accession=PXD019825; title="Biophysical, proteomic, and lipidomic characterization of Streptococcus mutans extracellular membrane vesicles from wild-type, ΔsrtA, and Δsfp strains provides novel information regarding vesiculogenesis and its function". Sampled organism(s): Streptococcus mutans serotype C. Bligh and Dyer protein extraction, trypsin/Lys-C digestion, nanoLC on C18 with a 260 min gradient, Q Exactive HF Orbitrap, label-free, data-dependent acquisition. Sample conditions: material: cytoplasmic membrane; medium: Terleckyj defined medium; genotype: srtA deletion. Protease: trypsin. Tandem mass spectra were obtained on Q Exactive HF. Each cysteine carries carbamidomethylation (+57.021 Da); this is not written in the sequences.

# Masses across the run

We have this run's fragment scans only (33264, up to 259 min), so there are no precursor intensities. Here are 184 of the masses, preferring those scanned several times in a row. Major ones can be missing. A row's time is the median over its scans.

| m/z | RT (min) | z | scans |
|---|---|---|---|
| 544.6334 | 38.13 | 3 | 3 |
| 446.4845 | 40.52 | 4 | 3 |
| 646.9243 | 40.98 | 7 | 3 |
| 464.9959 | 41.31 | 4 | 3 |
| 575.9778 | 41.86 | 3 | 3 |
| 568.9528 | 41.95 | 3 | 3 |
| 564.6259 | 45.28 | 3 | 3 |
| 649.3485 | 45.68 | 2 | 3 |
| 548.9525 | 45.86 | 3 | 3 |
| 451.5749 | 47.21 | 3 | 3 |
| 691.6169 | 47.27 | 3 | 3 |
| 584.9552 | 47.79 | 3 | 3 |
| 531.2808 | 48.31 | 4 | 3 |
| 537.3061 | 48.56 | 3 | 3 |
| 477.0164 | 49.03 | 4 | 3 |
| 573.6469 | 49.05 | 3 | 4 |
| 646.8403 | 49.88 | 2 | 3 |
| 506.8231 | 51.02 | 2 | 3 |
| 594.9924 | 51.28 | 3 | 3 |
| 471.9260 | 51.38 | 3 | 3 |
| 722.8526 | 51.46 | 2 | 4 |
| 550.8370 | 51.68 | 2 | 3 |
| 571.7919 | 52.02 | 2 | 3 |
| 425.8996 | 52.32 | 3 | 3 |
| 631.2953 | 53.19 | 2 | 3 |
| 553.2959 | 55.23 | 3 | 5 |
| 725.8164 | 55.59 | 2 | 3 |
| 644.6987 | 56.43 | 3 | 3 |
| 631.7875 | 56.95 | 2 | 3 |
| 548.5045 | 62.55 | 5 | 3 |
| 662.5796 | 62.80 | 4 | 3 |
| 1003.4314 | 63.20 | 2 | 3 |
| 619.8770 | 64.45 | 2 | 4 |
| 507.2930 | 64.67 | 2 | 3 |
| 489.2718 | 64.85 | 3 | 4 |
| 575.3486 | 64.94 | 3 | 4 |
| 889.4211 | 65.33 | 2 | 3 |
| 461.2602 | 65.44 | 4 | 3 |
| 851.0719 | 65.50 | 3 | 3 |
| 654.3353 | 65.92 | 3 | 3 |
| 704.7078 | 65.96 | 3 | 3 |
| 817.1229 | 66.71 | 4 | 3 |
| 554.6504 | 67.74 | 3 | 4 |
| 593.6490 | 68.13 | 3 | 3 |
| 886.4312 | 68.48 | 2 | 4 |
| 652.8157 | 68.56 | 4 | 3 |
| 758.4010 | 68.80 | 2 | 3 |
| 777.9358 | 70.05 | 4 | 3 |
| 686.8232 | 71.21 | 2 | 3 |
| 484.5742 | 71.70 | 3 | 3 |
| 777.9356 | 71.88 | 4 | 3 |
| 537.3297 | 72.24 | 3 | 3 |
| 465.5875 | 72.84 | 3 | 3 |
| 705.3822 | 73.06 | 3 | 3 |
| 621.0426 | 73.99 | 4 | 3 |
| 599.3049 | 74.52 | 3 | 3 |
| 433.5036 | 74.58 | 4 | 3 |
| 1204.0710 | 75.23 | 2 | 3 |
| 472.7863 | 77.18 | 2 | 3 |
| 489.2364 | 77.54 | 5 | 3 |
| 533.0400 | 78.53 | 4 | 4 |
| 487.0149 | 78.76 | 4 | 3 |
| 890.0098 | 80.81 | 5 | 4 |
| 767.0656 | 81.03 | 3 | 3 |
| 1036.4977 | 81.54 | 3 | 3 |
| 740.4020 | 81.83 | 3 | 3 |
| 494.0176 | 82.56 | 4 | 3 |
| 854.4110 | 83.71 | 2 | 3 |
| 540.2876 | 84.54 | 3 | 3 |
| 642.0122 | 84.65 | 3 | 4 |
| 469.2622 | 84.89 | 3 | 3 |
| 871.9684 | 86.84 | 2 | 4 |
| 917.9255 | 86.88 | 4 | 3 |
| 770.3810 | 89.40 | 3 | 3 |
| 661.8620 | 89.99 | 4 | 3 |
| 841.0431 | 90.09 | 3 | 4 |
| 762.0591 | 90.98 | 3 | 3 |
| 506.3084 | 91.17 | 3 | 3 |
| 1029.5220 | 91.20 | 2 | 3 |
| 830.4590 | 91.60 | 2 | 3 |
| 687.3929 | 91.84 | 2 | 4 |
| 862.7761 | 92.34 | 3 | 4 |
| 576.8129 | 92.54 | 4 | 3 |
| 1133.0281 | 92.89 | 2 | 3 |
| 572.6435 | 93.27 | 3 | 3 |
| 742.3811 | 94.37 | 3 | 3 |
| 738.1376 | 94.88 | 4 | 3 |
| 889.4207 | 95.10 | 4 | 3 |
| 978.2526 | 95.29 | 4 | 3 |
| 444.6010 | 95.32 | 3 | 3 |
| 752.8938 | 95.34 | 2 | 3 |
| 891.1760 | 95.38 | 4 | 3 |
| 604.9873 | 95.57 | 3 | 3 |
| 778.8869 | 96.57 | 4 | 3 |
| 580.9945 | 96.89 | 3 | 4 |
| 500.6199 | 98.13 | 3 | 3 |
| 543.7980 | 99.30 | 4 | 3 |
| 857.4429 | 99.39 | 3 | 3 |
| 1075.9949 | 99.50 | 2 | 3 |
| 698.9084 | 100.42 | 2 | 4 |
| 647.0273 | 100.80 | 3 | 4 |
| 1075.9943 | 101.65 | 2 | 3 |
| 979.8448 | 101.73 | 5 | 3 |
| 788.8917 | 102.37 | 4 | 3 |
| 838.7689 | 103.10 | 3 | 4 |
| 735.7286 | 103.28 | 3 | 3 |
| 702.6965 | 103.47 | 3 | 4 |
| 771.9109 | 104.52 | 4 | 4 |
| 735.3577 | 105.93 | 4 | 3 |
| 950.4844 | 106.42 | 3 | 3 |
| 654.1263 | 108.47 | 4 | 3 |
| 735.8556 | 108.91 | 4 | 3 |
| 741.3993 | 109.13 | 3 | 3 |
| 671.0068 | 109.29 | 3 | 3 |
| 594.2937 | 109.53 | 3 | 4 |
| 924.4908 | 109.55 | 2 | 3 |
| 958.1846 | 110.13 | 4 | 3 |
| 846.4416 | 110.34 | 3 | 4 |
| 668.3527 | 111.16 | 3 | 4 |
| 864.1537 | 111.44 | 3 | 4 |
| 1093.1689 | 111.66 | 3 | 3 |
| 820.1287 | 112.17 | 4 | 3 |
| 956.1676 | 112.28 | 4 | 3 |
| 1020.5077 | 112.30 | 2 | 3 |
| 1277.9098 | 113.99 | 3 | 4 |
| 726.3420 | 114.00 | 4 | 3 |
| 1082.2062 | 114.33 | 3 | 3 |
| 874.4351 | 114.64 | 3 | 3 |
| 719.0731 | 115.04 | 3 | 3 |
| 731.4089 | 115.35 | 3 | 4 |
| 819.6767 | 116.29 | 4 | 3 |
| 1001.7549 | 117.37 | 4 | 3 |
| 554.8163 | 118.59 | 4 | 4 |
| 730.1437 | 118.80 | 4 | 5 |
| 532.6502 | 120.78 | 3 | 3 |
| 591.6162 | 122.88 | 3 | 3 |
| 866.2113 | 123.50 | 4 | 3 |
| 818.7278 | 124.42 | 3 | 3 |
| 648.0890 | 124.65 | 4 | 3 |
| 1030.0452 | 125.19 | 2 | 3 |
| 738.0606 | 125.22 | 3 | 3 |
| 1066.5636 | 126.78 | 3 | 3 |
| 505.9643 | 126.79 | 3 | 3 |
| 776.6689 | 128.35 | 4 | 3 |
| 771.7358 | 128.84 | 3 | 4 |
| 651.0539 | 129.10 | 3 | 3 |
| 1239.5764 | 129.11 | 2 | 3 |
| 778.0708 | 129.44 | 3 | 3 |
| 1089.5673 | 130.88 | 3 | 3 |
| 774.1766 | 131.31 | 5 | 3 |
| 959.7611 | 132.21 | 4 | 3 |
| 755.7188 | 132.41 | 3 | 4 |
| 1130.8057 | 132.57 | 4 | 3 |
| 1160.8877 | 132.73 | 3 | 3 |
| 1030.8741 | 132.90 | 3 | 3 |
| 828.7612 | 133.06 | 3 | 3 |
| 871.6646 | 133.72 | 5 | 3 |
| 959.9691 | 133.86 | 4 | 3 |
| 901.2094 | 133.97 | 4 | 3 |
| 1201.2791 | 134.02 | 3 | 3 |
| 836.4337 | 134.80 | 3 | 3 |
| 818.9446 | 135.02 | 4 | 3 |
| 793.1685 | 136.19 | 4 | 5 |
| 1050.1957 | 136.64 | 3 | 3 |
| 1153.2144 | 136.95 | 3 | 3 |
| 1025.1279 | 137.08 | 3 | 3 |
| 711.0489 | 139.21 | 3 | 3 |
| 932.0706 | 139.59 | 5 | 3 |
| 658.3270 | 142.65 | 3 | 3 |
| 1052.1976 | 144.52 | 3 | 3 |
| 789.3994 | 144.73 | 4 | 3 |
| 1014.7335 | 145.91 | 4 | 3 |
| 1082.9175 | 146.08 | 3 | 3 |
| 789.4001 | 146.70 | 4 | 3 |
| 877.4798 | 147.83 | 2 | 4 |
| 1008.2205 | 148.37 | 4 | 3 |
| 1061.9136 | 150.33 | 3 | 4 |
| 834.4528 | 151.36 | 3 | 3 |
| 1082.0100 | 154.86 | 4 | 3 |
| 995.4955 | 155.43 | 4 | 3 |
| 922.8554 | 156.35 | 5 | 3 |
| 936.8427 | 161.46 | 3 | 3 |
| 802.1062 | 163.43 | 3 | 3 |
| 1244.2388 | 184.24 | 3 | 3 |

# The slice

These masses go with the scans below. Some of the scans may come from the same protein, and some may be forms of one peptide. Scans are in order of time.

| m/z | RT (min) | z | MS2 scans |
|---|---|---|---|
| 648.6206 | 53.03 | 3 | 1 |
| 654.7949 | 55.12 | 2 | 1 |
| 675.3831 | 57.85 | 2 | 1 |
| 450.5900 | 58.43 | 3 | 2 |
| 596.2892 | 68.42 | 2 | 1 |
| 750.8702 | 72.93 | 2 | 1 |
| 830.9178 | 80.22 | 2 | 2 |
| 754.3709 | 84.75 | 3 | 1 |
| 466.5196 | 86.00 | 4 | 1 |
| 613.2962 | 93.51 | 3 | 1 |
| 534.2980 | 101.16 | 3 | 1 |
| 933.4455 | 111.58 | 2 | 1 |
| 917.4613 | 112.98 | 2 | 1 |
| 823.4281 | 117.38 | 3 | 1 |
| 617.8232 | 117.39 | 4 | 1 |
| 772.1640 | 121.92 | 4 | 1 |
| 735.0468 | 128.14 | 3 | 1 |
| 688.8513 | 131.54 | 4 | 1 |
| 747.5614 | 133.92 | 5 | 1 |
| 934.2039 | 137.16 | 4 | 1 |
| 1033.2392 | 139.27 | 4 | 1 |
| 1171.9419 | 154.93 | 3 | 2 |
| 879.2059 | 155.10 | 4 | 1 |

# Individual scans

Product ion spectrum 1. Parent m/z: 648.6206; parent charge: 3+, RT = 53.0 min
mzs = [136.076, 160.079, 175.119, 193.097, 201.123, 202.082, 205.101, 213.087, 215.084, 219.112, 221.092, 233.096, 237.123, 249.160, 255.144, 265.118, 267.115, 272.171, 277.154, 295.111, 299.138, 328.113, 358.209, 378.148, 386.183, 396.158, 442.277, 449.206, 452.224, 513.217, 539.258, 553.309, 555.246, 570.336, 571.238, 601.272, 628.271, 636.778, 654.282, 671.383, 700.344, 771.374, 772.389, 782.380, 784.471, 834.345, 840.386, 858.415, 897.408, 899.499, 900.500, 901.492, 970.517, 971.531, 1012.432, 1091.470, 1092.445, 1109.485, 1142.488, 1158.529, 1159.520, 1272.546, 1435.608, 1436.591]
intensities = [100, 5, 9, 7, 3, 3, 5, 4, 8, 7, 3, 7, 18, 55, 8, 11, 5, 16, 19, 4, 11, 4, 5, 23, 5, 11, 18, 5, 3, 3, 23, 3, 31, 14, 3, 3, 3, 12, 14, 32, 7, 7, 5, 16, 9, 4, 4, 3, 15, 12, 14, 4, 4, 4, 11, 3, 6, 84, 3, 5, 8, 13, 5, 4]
Shortlist:
1. LYMTYYPDDKDSYNR [very strong]
From: Alanine--tRNA ligase (alaS, Q8CWY0)
Peak annotations:
136.08 immonium Y
175.12 y1
205.10 int MT-28
213.09 int PD
215.08 int MT-18
233.10 int MT
237.12 int TY-28
249.16 a2
265.12 int TY
267.12 int YM-28
277.15 b2
295.11 int YM
328.11 int PDD
378.15 int YMT-18
396.16 int YMT
449.21 y7^2
452.22 y3
539.26 y4
555.25 y9^2
571.24 int PDDKD
628.27 y10-17^2
636.78 y10^2
654.28 y5
782.38 y6
834.35 y13^2
897.41 y7
1012.43 y8
1091.47 y9-18
1109.49 y9
1272.55 y10
1435.61 y11
Another precursor seems to contribute: TFHTGGVASNADITQGLPR/3 at m/z 648.00, with y2 272.17, b3 386.18, y4 442.28, y5 570.34, b6 601.27, y6 671.38, b7 700.34, b8 771.37, y7 784.47, b9 858.42, y8 899.50

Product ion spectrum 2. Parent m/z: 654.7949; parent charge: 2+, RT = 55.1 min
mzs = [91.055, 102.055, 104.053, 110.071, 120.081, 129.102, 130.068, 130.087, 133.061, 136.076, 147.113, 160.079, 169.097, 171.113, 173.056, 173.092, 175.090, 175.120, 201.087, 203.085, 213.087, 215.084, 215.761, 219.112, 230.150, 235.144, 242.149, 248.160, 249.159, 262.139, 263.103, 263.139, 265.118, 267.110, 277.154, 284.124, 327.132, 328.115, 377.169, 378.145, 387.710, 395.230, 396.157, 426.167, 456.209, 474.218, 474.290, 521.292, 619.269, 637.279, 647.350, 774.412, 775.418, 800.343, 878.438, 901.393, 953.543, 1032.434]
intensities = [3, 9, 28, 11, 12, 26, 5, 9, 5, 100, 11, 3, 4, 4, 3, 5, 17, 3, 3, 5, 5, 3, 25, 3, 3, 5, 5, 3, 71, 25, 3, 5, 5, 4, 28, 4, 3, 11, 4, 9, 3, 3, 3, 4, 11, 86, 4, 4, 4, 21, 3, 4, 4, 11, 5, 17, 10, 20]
Compared with scan 1, this peptide measures about 635.26 Da lighter. The peaks in common include scan 1's b2. Shifted by that mass: that scan's y6 to 147.11 (y1 here), y7 to 262.14 (y2 here), y8 to 377.17 (y3 here), y9 to 474.22 (y4 here), y10 to 637.28 (y5 here).
Shortlist:
1. LYMTYYPDDK [very strong]
From: Alanine--tRNA ligase (alaS, Q8CWY0)
Peak annotations:
104.05 immonium M
129.10 y1-18
130.09 y1-17
136.08 immonium Y
147.11 y1
213.09 int PD
249.16 a2
262.14 y2
265.12 int TY
277.15 b2
327.13 int YY
328.12 int PDD
377.17 y3
378.15 int YMT-18
396.16 int YMT
456.21 y4-18
474.22 y4
619.27 y5-18
637.28 y5
800.34 y6
901.39 y7
1032.43 y8

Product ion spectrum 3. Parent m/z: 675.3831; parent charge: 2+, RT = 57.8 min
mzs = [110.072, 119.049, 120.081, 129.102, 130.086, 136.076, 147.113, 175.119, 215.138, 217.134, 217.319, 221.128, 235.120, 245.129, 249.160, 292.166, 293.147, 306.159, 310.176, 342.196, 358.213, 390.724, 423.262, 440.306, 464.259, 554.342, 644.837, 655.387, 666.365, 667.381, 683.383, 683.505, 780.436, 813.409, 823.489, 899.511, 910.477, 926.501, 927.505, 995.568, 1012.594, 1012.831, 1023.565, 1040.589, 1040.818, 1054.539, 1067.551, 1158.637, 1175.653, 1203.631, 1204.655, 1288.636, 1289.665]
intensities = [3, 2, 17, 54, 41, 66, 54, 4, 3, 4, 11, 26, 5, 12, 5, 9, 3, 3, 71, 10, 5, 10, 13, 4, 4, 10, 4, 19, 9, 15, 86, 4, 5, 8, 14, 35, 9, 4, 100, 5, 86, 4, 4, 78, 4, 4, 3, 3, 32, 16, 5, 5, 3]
Shortlist:
1. RLGINEPFLYK [very strong]
From: Alanine--tRNA ligase (alaS, Q8CWY0)
Peak annotations:
120.08 immonium F
129.10 y1-18
130.09 y1-17
136.08 immonium Y
147.11 y1
217.13 int PF-28
245.13 int PF
292.17 y2-18
293.15 y2-17
310.18 y2
342.20 b6^2
358.21 int PFL
390.72 b7^2
423.26 y3
440.31 b4
464.26 b8^2
554.34 b5
655.39 a6
667.38 y5
683.38 b6
780.44 b7
899.51 a8
910.48 y7
927.51 b8
1012.59 a9
1023.57 y8
1040.59 b9
1175.65 y10-18

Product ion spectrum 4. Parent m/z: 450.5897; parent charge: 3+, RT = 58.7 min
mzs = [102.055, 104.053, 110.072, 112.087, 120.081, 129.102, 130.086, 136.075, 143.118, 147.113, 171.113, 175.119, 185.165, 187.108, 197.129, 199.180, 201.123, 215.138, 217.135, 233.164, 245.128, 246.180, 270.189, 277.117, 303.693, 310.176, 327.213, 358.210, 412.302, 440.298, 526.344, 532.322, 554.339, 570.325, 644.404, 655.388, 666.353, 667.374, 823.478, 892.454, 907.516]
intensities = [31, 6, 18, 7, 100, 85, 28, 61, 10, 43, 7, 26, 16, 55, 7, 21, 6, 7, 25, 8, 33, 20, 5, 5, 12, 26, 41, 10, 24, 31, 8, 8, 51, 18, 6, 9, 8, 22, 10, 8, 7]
The same neutral mass as scan 3, in a different charge state. Shared peaks include scan 3's b4, b5, y1, y2 and y5.
Shortlist:
1. RLGINEPFLYK [very strong]
From: Alanine--tRNA ligase (alaS, Q8CWY0)
Peak annotations:
102.06 immonium E
112.09 immonium R-17
120.08 immonium F
129.10 y1-18
130.09 y1-17
136.08 immonium Y
143.12 int LG-28
147.11 y1
171.11 int LG
217.14 int PF-28
245.13 int PF
270.19 b2
310.18 y2
327.21 b3
358.21 int PFL
412.30 a4
440.30 b4
526.34 a5
554.34 b5
570.33 y4
666.35 b6-17
667.37 y5
892.45 y7-18

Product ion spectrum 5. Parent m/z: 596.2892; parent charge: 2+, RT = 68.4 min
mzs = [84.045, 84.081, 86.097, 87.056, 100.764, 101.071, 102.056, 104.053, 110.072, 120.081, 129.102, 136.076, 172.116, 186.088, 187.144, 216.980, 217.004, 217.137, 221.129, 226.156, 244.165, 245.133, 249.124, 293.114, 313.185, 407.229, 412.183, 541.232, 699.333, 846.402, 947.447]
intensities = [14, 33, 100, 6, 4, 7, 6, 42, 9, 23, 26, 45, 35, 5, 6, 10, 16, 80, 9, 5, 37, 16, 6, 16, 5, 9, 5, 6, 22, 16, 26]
Shortlist:
1. MLTFYEYPK [very strong]
From: Arsenate reductase family protein (IGS65_000510, A0AAX1K2Y7)
Peak annotations:
84.05 immonium E-18
84.08 immonium K-17
86.10 immonium L/I
102.06 immonium E
104.05 immonium M
120.08 immonium F
129.10 y1-18
136.08 immonium Y
217.14 a2
221.13 int TF-28
226.16 y2-18
244.17 y2
245.13 b2
249.12 int TF
293.11 int YE
407.23 y3
412.18 int TFY
541.23 int TFYE
699.33 y5
846.40 y6
947.45 y7

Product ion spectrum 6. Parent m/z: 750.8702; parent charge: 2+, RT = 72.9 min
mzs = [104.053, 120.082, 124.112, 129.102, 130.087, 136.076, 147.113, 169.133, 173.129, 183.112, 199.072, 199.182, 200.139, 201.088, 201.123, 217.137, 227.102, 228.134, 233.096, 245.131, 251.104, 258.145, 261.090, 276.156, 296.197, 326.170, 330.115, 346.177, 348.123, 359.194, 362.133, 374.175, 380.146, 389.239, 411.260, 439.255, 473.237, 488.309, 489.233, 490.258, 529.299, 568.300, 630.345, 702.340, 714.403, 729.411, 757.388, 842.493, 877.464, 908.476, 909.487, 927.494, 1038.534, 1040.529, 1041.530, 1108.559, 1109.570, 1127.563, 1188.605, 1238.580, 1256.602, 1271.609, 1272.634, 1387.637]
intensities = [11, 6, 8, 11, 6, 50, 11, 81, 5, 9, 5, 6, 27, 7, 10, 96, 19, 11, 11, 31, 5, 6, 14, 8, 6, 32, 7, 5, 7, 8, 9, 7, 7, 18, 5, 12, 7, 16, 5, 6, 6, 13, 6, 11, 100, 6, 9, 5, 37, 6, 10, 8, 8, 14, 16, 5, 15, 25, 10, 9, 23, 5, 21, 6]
Shortlist:
1. IMESYYPEVLEK [very strong]
From: Alanine--tRNA ligase (alaS, Q8CWY0)
Peak annotations:
104.05 immonium M
129.10 y1-18
130.09 y1-17
136.08 immonium Y
147.11 y1
217.14 a2
227.10 int PE
233.10 int ME-28
245.13 b2
251.10 int SY
258.15 y2-18
261.09 int ME
276.16 y2
326.17 int PEV
346.18 a3
348.12 int MES
362.13 int ESY-18
374.18 b3
380.15 int ESY
389.24 y3
439.26 int PEVL
488.31 y4
489.23 int YPEV
568.30 int PEVLE
714.40 y6
877.46 y7
1040.53 y8
1127.56 y9
1256.60 y10
1387.64 y11
Another precursor seems to contribute: VTIFNGLGQVNPDK/2 at m/z 751.40, with b2 201.12, y3 359.19, y4 473.24, y7 757.39, y9 927.49, y10 1041.53, y11 1188.61

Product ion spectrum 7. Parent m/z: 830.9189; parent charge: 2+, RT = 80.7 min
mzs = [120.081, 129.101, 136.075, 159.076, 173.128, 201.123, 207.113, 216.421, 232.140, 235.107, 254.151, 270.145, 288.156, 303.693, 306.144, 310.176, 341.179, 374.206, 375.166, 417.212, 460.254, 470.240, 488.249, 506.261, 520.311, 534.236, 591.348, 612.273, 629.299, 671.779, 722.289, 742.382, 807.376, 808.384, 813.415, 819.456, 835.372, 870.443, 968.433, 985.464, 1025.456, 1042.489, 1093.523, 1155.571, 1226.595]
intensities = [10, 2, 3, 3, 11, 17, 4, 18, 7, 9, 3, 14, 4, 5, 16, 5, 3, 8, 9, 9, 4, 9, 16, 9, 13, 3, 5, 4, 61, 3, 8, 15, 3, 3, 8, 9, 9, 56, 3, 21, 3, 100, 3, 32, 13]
Shortlist:
1. SLSFAIGDGALPGNEGR [very strong]
From: Alanine--tRNA ligase (alaS, Q8CWY0)
Peak annotations:
120.08 immonium F
173.13 a2
201.12 b2
207.11 int SF-28
232.14 y2
235.11 int SF
270.15 b3-18
288.16 b3
306.14 int SFA
417.21 b4-18
488.25 b5-18
506.26 b5
612.27 y6-17
629.30 y6
742.38 y7
813.42 y8
870.44 y9
968.43 y10-17
985.46 y10
1025.46 y11-17
1042.49 y11
1155.57 y12
1226.60 y13

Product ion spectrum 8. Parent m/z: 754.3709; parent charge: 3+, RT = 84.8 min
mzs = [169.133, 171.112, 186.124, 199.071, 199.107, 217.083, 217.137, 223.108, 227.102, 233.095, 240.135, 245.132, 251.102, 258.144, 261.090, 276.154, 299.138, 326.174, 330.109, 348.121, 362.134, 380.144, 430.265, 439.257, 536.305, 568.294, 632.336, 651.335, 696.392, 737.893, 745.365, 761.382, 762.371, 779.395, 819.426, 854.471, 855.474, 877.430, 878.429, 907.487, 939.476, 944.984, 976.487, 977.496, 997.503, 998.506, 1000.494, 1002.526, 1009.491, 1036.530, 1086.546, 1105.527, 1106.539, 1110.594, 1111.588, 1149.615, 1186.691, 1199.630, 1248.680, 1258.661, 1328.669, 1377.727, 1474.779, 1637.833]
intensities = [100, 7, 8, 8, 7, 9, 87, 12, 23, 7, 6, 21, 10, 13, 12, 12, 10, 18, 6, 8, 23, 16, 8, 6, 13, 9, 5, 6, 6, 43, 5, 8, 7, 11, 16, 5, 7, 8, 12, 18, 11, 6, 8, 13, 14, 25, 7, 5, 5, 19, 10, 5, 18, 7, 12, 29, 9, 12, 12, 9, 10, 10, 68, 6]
Compared with scan 6, the neutral mass is about 760.37 Da heavier. Recurring here: scan 6's b2 and y2. Shifted by that mass: scan 6's y1 to 907.49 (y7 here), y3 to 1149.62 (y9 here), y4 to 1248.68 (y10 here), y6 to 1474.78 (y12 here), y7 to 1637.83 (y13 here).
Shortlist:
1. IMESYYPEVLEKQDFIEK [very strong]
From: Alanine--tRNA ligase (alaS, Q8CWY0)
Peak annotations:
199.07 int ES-18
199.11 int PE-28
217.08 int ES
217.14 a2
223.11 int SY-28
227.10 int PE
233.10 int ME-28
245.13 b2
251.10 int SY
258.14 y2-18
261.09 int ME
276.15 y2
326.17 y5^2
348.12 int MES
362.13 int ESY-18
380.14 int ESY
439.26 int PEVL
536.31 y4
568.29 int PEVLE
651.34 y5
696.39 int PEVLEK
737.89 y12^2
761.38 y6-18
762.37 y6-17
779.40 y6
819.43 y13^2
907.49 y7
1036.53 y8
1149.62 y9
1248.68 y10
1377.73 y11
1474.78 y12
1637.83 y13
Another precursor seems to contribute: VAAADRINADIFFVPNNPVSK/3 at m/z 753.40, with b2 171.11, y4 430.27, y8 854.47, b10 997.50, b11 1110.59

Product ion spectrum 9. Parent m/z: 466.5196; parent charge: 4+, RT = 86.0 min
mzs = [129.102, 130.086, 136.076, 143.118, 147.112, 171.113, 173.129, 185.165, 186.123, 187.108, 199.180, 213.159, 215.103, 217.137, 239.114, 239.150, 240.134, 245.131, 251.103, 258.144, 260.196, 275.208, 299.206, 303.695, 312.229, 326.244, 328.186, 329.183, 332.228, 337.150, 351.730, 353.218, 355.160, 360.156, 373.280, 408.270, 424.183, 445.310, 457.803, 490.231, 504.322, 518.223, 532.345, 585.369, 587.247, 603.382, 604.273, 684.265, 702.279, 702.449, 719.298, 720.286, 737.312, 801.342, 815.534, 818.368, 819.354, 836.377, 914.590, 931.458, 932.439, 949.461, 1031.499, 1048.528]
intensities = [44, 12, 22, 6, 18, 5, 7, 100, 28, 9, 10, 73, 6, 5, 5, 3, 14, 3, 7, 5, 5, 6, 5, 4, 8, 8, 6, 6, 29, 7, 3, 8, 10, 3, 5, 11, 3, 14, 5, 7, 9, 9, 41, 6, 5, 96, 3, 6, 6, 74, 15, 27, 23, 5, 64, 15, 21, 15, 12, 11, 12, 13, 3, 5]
Shortlist:
1. QKDYSDVLVLVASIGKK [very strong]
From: Alanine--tRNA ligase (alaS, Q8CWY0)
Peak annotations:
129.10 y1-18
130.09 y1-17
136.08 immonium Y
143.12 int VA-28
147.11 y1
171.11 int VA
185.17 int VL-28
186.12 int GK
187.11 int DV-28
213.16 int VL
215.10 int DV
239.15 b2-18
240.13 b2-17
251.10 int YS
258.14 int VAS
275.21 y2
299.21 int IGK
312.23 int VLV
326.24 int LVL
328.19 int DVL
329.18 int ASIG
332.23 y3
351.73 y7^2
355.16 b3-17
360.16 b6-18^2
408.27 y8^2
445.31 y4
457.80 y9^2
518.22 b4-17
532.35 y5
585.37 y6-18
603.38 y6
604.27 b5-18
702.45 y7
719.30 b6-18
720.29 b6-17
737.31 b6
815.53 y8
818.37 b7-18
819.35 b7-17
836.38 b7
931.46 b8-18
932.44 b8-17
949.46 b8
1031.50 b9-17
1048.53 b9

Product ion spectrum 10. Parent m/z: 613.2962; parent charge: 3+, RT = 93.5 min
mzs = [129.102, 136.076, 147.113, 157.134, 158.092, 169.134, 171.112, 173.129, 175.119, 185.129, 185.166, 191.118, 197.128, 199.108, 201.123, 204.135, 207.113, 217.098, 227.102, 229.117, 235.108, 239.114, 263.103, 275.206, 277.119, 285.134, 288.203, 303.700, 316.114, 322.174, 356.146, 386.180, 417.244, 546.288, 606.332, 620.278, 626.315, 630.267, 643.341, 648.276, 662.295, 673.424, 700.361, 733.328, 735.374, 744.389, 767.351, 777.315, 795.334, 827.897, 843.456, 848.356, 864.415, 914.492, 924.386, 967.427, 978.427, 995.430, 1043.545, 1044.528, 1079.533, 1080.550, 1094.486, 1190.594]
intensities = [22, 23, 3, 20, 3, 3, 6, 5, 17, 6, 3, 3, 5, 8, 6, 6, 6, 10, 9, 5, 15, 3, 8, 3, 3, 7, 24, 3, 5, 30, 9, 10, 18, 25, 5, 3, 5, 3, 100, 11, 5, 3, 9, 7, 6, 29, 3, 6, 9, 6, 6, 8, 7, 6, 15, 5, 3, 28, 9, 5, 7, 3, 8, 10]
Shortlist:
1. FDFTHFEAVTPEELR [very strong]
From: Alanine--tRNA ligase (alaS, Q8CWY0)
Peak annotations:
158.09 y1-17
171.11 int AV
173.13 int VT-28
175.12 y1
199.11 int TP
201.12 int VT
227.10 int PE
235.11 a2
239.11 int TH
263.10 b2
277.12 int FE
285.13 int HF
288.20 y2
322.17 y5^2
356.15 int PEE
386.18 int FTH
417.24 y3
546.29 y4
620.28 a5
626.32 y5-17
630.27 b5-18
643.34 y5
648.28 b5
744.39 y6
843.46 y7
914.49 y8
924.39 b7
967.43 a8
995.43 b8
1043.55 y9
1094.49 b9
1190.59 y10

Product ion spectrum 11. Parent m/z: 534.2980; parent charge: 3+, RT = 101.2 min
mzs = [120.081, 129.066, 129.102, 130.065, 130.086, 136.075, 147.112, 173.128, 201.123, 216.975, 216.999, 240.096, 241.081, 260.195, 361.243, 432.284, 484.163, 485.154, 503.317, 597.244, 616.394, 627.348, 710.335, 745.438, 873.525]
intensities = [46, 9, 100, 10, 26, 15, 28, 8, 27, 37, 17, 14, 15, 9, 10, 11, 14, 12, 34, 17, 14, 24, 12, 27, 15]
Shortlist:
1. QEEDILKEIAATLK [very strong]
From: a variant or close relative of Alanine--tRNA ligase (alaS, Q8CWY0)
Peak annotations:
129.10 y1-18
130.09 y1-17
147.11 y1
240.10 b2-18
241.08 b2-17
260.20 y2
361.24 y3
432.28 y4
484.16 b4-18
485.15 b4-17
503.32 y5
597.24 b5-18
616.39 y6
710.34 b6-18
745.44 y7
873.53 y8

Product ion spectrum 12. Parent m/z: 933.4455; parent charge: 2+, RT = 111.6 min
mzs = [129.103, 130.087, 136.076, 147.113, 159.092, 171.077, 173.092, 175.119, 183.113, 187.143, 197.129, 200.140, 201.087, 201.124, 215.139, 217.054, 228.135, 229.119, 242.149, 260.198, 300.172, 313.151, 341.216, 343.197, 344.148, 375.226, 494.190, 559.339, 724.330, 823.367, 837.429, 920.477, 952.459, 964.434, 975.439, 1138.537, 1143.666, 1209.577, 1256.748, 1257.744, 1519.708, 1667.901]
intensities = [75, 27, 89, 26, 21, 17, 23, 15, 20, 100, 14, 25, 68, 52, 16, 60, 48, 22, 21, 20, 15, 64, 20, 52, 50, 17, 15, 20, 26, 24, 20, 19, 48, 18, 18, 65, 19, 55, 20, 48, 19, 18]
Shortlist:
1. AELDDLAWDYDAIDIK [very strong]
From: Arsenate reductase family protein (IGS65_000510, A0AAX1K2Y7)
Peak annotations:
129.10 y1-18
130.09 y1-17
136.08 immonium Y
147.11 y1
159.09 immonium W
173.09 a2
201.09 b2
260.20 y2
375.23 y3
559.34 y5
837.43 y7
952.46 y8
1138.54 y9
1209.58 y10

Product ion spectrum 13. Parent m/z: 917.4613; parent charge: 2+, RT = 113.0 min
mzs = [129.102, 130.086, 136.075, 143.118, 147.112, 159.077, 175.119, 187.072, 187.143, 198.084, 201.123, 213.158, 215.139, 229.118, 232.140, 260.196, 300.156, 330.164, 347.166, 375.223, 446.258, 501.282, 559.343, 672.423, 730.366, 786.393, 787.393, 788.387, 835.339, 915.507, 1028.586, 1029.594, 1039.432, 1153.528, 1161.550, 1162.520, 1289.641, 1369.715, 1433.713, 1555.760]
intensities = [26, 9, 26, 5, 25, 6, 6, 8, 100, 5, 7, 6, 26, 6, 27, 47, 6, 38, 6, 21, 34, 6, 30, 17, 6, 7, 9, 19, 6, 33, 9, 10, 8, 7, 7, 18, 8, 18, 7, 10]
Shortlist:
1. TIDAGSNM[Oxidation]LDQLLADLK [strong]
From: Alanine--tRNA ligase (alaS, Q8CWY0)
Peak annotations:
129.10 y1-18
130.09 y1-17
147.11 y1
159.08 int DA-28
187.07 int DA
187.14 a2
201.12 int ID-28
215.14 b2
229.12 int ID
260.20 y2
300.16 int IDA
330.16 b3
375.22 y3
446.26 y4
559.34 y5
672.42 y6
915.51 y8
1028.59 y9
1029.59 y9+i
1162.52 b11
1369.72 y13-64
1433.71 y13

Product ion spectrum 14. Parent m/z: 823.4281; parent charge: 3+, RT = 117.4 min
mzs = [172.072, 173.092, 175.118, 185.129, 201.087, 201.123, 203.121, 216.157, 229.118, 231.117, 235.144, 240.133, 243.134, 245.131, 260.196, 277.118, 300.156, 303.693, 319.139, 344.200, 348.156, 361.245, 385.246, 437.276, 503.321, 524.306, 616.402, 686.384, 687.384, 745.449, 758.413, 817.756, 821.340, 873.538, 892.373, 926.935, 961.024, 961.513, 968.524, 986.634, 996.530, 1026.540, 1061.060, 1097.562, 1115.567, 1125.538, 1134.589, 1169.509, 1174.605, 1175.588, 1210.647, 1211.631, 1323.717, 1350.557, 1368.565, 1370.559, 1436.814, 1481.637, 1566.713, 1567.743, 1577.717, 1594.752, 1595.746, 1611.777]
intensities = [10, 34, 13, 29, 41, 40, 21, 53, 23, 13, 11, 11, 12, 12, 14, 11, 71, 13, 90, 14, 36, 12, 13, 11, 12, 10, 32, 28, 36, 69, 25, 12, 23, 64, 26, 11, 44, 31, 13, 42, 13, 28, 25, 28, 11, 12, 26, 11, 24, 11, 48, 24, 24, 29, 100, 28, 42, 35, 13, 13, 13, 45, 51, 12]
Against scan 11, the neutral mass is about 867.39 Da heavier. Shared peaks include that scan's y2, y3, y5, y6, y7 and y8.
Shortlist:
1. EAFEAYRQ[Deamidated]EEDILKEIAATLK [weak]
2. EAFEAYRQEEDILKEIAATLK as its M+1 isotope [very weak]
The extra dalton could be deamidation or an isotope peak.
From: a variant or close relative of Alanine--tRNA ligase (alaS, Q8CWY0)
Peak annotations, taking the likeliest candidate:
173.09 a2
201.09 b2
260.20 y2
348.16 b3
361.25 y3
437.28 y8^2
503.32 y5
616.40 y6
745.45 y7
817.76 parent-17^3
873.54 y8
926.94 b15^2
961.02 y16^2
986.63 y9
996.53 y17^2
1061.06 y18^2
1134.59 y19^2
1577.72 b13-18
1595.75 b13

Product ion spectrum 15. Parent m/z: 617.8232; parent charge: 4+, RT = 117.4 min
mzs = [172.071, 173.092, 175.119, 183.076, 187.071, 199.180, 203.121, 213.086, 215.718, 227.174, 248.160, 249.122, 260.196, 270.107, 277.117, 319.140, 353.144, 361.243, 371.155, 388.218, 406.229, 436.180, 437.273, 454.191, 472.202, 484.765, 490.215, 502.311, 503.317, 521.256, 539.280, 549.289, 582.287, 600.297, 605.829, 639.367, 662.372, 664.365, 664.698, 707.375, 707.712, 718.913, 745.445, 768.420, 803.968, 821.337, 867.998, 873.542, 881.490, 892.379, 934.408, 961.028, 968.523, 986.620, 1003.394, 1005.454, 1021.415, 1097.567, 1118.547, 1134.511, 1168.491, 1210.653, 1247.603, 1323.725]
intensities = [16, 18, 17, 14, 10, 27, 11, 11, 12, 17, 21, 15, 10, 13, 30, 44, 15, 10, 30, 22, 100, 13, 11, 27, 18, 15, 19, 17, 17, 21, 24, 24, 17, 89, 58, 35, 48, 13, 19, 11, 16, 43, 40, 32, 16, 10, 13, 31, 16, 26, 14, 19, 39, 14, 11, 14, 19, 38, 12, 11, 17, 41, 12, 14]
Shortlist:
1. EAFEAYRQEEDILKEIAATLK as its M+1 isotope [strong]
From: a variant or close relative of Alanine--tRNA ligase (alaS, Q8CWY0)
Peak annotations:
173.09 a2
183.08 b2-18
260.20 y2
361.24 y3
437.27 y8^2
503.32 y5
664.37 y17^3
664.70 y17^3+i
707.38 y18^3
707.71 y18^3+i
745.45 y7
873.54 y8
986.62 y9

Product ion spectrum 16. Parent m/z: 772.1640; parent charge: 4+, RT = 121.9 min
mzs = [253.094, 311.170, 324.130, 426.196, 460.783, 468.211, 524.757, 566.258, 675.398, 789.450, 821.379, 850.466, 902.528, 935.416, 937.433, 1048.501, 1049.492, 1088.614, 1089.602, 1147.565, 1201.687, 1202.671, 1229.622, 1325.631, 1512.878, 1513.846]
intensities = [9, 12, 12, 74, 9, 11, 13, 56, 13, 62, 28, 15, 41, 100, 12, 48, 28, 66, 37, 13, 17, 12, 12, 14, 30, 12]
Shortlist:
1. DHAIEPSANLVPVNDPTLLWINSGVATLK as its M+1 isotope [strong]
2. DHAIEPSANLVPVN[Deamidated]DPTLLWINSGVATLK [very weak]
The extra dalton could be deamidation or an isotope peak.
From: Alanine--tRNA ligase (alaS, Q8CWY0)
Peak annotations, taking the likeliest candidate:
253.09 b2
311.17 int PVN
324.13 b3
426.20 int PVND
468.21 b9^2
524.76 b10^2
566.26 b5
675.40 y7
789.45 y8
821.38 b8
902.53 y9
935.42 b9
1048.50 b10
1088.61 y10
1147.57 b11
1201.69 y11
1202.67 y23-18^2
1512.88 y14

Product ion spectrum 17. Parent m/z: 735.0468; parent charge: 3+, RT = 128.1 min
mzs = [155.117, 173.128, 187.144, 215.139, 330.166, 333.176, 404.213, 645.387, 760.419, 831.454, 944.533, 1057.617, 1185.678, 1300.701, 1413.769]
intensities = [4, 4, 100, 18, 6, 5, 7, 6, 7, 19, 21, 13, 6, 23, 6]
Shortlist:
1. TIDAGSNMLDQLLADLKAADK [very strong]
From: Alanine--tRNA ligase (alaS, Q8CWY0)
Peak annotations:
187.14 a2
215.14 b2
330.17 b3
333.18 y3
404.21 y4
645.39 y6
760.42 y7
831.45 y8
944.53 y9
1057.62 y10
1185.68 y11
1300.70 y12
1413.77 y13

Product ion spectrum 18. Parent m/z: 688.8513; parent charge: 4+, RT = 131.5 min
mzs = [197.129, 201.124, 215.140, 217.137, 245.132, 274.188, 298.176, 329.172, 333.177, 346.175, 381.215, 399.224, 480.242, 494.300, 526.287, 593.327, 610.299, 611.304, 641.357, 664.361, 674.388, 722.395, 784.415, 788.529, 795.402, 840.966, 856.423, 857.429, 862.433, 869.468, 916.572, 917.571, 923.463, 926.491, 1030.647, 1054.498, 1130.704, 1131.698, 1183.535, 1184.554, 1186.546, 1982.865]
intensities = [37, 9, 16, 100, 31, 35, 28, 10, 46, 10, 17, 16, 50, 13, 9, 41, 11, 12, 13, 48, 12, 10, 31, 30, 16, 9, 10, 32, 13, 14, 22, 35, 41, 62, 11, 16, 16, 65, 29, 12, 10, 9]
Shortlist:
1. AIPVTTIETDLDTAKEMGAMALFGEK [strong]
From: Alanine--tRNA ligase (alaS, Q8CWY0)
Peak annotations:
298.18 int PVT
333.18 y3
399.22 int PVTT
480.24 y4
593.33 y5
664.36 y6
795.40 y7
856.42 y16^2
923.46 y9
1054.50 y10
1183.54 y11
1186.55 y22^2

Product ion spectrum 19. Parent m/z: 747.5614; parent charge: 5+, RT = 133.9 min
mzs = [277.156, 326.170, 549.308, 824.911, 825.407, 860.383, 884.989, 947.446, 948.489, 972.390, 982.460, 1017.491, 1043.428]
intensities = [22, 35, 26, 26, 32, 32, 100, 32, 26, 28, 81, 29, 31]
Shortlist:
1. LYDTYGFPVELTEELAEDAGFKIDHQGFQAAMK [weak]
From: Alanine--tRNA ligase (alaS, Q8CWY0), if the peptide is right
Peak annotations:
277.16 b2
326.17 int PVE
824.91 y15^2
825.41 y15^2+i
860.38 b7
982.46 y18^2
1017.49 y9

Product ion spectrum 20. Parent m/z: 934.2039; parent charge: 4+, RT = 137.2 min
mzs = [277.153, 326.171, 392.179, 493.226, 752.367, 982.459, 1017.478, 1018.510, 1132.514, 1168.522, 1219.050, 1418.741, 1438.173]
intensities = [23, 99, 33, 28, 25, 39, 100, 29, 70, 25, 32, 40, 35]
Shortlist:
1. LYDTYGFPVELTEELAEDAGFKIDHQGFQAAMK [weak]
From: Alanine--tRNA ligase (alaS, Q8CWY0), if the peptide is right
Peak annotations:
277.15 b2
326.17 int PVE
392.18 b3
493.23 b4
752.37 y7
982.46 y18^2
1017.48 y9
1132.51 y10

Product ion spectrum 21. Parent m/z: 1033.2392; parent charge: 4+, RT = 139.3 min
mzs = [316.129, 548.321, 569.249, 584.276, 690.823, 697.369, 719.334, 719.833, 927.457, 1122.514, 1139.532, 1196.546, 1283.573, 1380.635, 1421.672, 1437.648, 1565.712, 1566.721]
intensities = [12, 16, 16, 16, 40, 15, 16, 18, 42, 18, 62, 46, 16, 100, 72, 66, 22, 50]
Shortlist:
1. WIECGVEPSHLIPIEDNFWEIGAGPSGPDTEIFFDR [strong]
From: a variant or close relative of Alanine--tRNA ligase (alaS, Q8CWY0)
Peak annotations:
316.13 int WE
569.25 int PIEDN
584.28 y4
690.82 y12^2
697.37 y5
719.33 y13^2
719.83 y13^2+i
927.46 y7
1122.51 y9-17
1139.53 y9
1196.55 y10
1283.57 y11
1380.64 y12
1421.67 b12
1437.65 y13
1565.71 y15

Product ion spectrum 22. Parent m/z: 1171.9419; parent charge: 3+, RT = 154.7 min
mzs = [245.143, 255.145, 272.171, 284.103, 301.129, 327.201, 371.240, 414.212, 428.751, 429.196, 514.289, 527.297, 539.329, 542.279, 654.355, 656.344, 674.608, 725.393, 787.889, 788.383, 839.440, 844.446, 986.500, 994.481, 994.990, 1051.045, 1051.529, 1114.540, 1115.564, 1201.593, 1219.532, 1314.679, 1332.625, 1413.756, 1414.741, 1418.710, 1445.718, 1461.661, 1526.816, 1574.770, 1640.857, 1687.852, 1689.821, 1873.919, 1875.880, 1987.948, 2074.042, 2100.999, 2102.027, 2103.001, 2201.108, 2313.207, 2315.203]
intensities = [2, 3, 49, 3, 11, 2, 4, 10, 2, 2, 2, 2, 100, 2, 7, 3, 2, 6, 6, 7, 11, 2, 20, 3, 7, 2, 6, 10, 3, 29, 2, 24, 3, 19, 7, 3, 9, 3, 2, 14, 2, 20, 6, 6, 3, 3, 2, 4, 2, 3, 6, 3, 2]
Shortlist:
1. LLAEDIENDRYIEIWNIVLSQFNADPAVPR [very strong]
From: Alanine--tRNA ligase (alaS, Q8CWY0)
Peak annotations:
255.15 y2-17
272.17 y2
301.13 int WN
327.20 int NIV
371.24 y3
414.21 int IWN
429.20 int LAED
514.29 a5
527.30 int IWNI
539.33 y5
542.28 b5
654.36 y6
725.39 y7
787.89 b13^2
788.38 b13^2+i
839.44 y8
844.45 b14^2
986.50 y9
994.48 b16^2
994.99 b16^2+i
1051.05 b17^2
1201.59 y11
1314.68 y12
1332.63 b11
1413.76 y13
1445.72 b12
1526.82 y14
1574.77 b13
1640.86 y15
1687.85 b14
1873.92 b15
1987.95 b16
2313.21 b19

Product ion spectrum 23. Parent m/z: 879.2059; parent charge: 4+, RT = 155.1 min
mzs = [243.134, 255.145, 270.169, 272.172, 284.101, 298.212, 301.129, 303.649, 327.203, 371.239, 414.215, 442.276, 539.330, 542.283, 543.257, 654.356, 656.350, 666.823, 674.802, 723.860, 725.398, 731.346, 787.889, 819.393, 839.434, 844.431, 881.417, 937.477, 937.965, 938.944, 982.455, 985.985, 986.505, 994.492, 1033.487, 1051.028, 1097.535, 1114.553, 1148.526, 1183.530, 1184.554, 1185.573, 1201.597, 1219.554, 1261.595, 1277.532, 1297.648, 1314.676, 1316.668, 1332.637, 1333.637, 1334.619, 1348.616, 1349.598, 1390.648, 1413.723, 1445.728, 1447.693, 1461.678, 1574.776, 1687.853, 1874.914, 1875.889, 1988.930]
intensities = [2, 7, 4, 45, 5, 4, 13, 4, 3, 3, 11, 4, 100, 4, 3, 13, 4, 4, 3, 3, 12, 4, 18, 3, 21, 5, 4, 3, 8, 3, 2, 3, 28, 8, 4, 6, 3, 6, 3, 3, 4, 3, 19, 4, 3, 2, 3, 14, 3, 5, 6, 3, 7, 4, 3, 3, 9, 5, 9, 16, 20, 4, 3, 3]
The same neutral mass as scan 22, in a different charge state and at about the same time. Shared peaks include scan 22's y3, y5, y6, y7, y8, y9, y11 and y12.
Shortlist:
1. LLAEDIENDRYIEIWNIVLSQFNADPAVPR [very strong]
From: Alanine--tRNA ligase (alaS, Q8CWY0)
Peak annotations:
243.13 int IE
255.15 y2-17
270.17 y5^2
272.17 y2
298.21 b3
301.13 int WN
327.20 int NIV
371.24 y3
414.22 int IWN
442.28 y4
539.33 y5
542.28 b5
543.26 int EIWN
654.36 y6
666.82 b11^2
725.40 y7
787.89 b13^2
839.43 y8
844.43 b14^2
881.42 b8-17
937.48 b15^2
985.99 b16-17^2
986.51 y9
994.49 b16^2
1051.03 b17^2
1097.54 y10-17
1114.55 y10
1201.60 y11
1297.65 y12-17
1314.68 y12
1332.64 b11
1333.64 b11+i
1445.73 b12
1574.78 b13
1687.85 b14

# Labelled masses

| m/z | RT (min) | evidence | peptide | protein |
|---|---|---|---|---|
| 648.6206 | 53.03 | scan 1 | LYMTYYPDDKDSYNR | alaS |
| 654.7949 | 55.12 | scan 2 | LYMTYYPDDK | alaS |
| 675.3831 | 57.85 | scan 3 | RLGINEPFLYK | alaS |
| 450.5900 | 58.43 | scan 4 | RLGINEPFLYK | alaS |
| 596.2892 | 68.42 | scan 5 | MLTFYEYPK | Arsenate reductase family protein (A0AAX1K2Y7) |
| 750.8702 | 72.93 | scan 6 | IMESYYPEVLEK | alaS |
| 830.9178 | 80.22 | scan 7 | SLSFAIGDGALPGNEGR | alaS |
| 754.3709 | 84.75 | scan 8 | IMESYYPEVLEKQDFIEK | alaS |
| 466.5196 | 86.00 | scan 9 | QKDYSDVLVLVASIGKK | alaS |
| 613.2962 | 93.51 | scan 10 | FDFTHFEAVTPEELR | alaS |
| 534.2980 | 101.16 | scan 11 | QEEDILKEIAATLK | a variant or close relative of alaS |
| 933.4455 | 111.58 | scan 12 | AELDDLAWDYDAIDIK | Arsenate reductase family protein (A0AAX1K2Y7) |
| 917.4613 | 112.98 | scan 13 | TIDAGSNM[Oxidation]LDQLLADLK | alaS |
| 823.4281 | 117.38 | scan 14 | EAFEAYRQ[Deamidated]EEDILKEIAATLK (uncertain) | a variant or close relative of alaS |
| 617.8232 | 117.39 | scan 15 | EAFEAYRQEEDILKEIAATLK as its M+1 isotope | a variant or close relative of alaS |
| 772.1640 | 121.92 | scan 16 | DHAIEPSANLVPVNDPTLLWINSGVATLK as its M+1 isotope | alaS |
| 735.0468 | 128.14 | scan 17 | TIDAGSNMLDQLLADLKAADK | alaS |
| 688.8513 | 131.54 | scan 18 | AIPVTTIETDLDTAKEMGAMALFGEK | alaS |
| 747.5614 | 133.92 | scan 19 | LYDTYGFPVELTEELAEDAGFKIDHQGFQAAMK (uncertain) | alaS, if the peptide is right |
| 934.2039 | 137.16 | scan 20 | LYDTYGFPVELTEELAEDAGFKIDHQGFQAAMK (uncertain) | alaS, if the peptide is right |
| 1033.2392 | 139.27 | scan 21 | WIECGVEPSHLIPIEDNFWEIGAGPSGPDTEIFFDR | a variant or close relative of alaS |
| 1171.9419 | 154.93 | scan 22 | LLAEDIENDRYIEIWNIVLSQFNADPAVPR | alaS |
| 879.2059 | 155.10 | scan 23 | LLAEDIENDRYIEIWNIVLSQFNADPAVPR | alaS |

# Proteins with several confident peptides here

- Scans 1, 2, 3, 4, 6, 7, 8, 9, 10, 11, 13, 14, 15, 16, 17, 18, 21, 22 and 23: 16 peptides of Alanine--tRNA ligase (alaS, Q8CWY0) or of its close relatives. Scans 19 and 20 may belong here too.
- Scans 5 and 12: 2 peptides of Arsenate reductase family protein (IGS65_000510, A0AAX1K2Y7). These scans cover residues 1-9 and 18-33 of its 117 residues.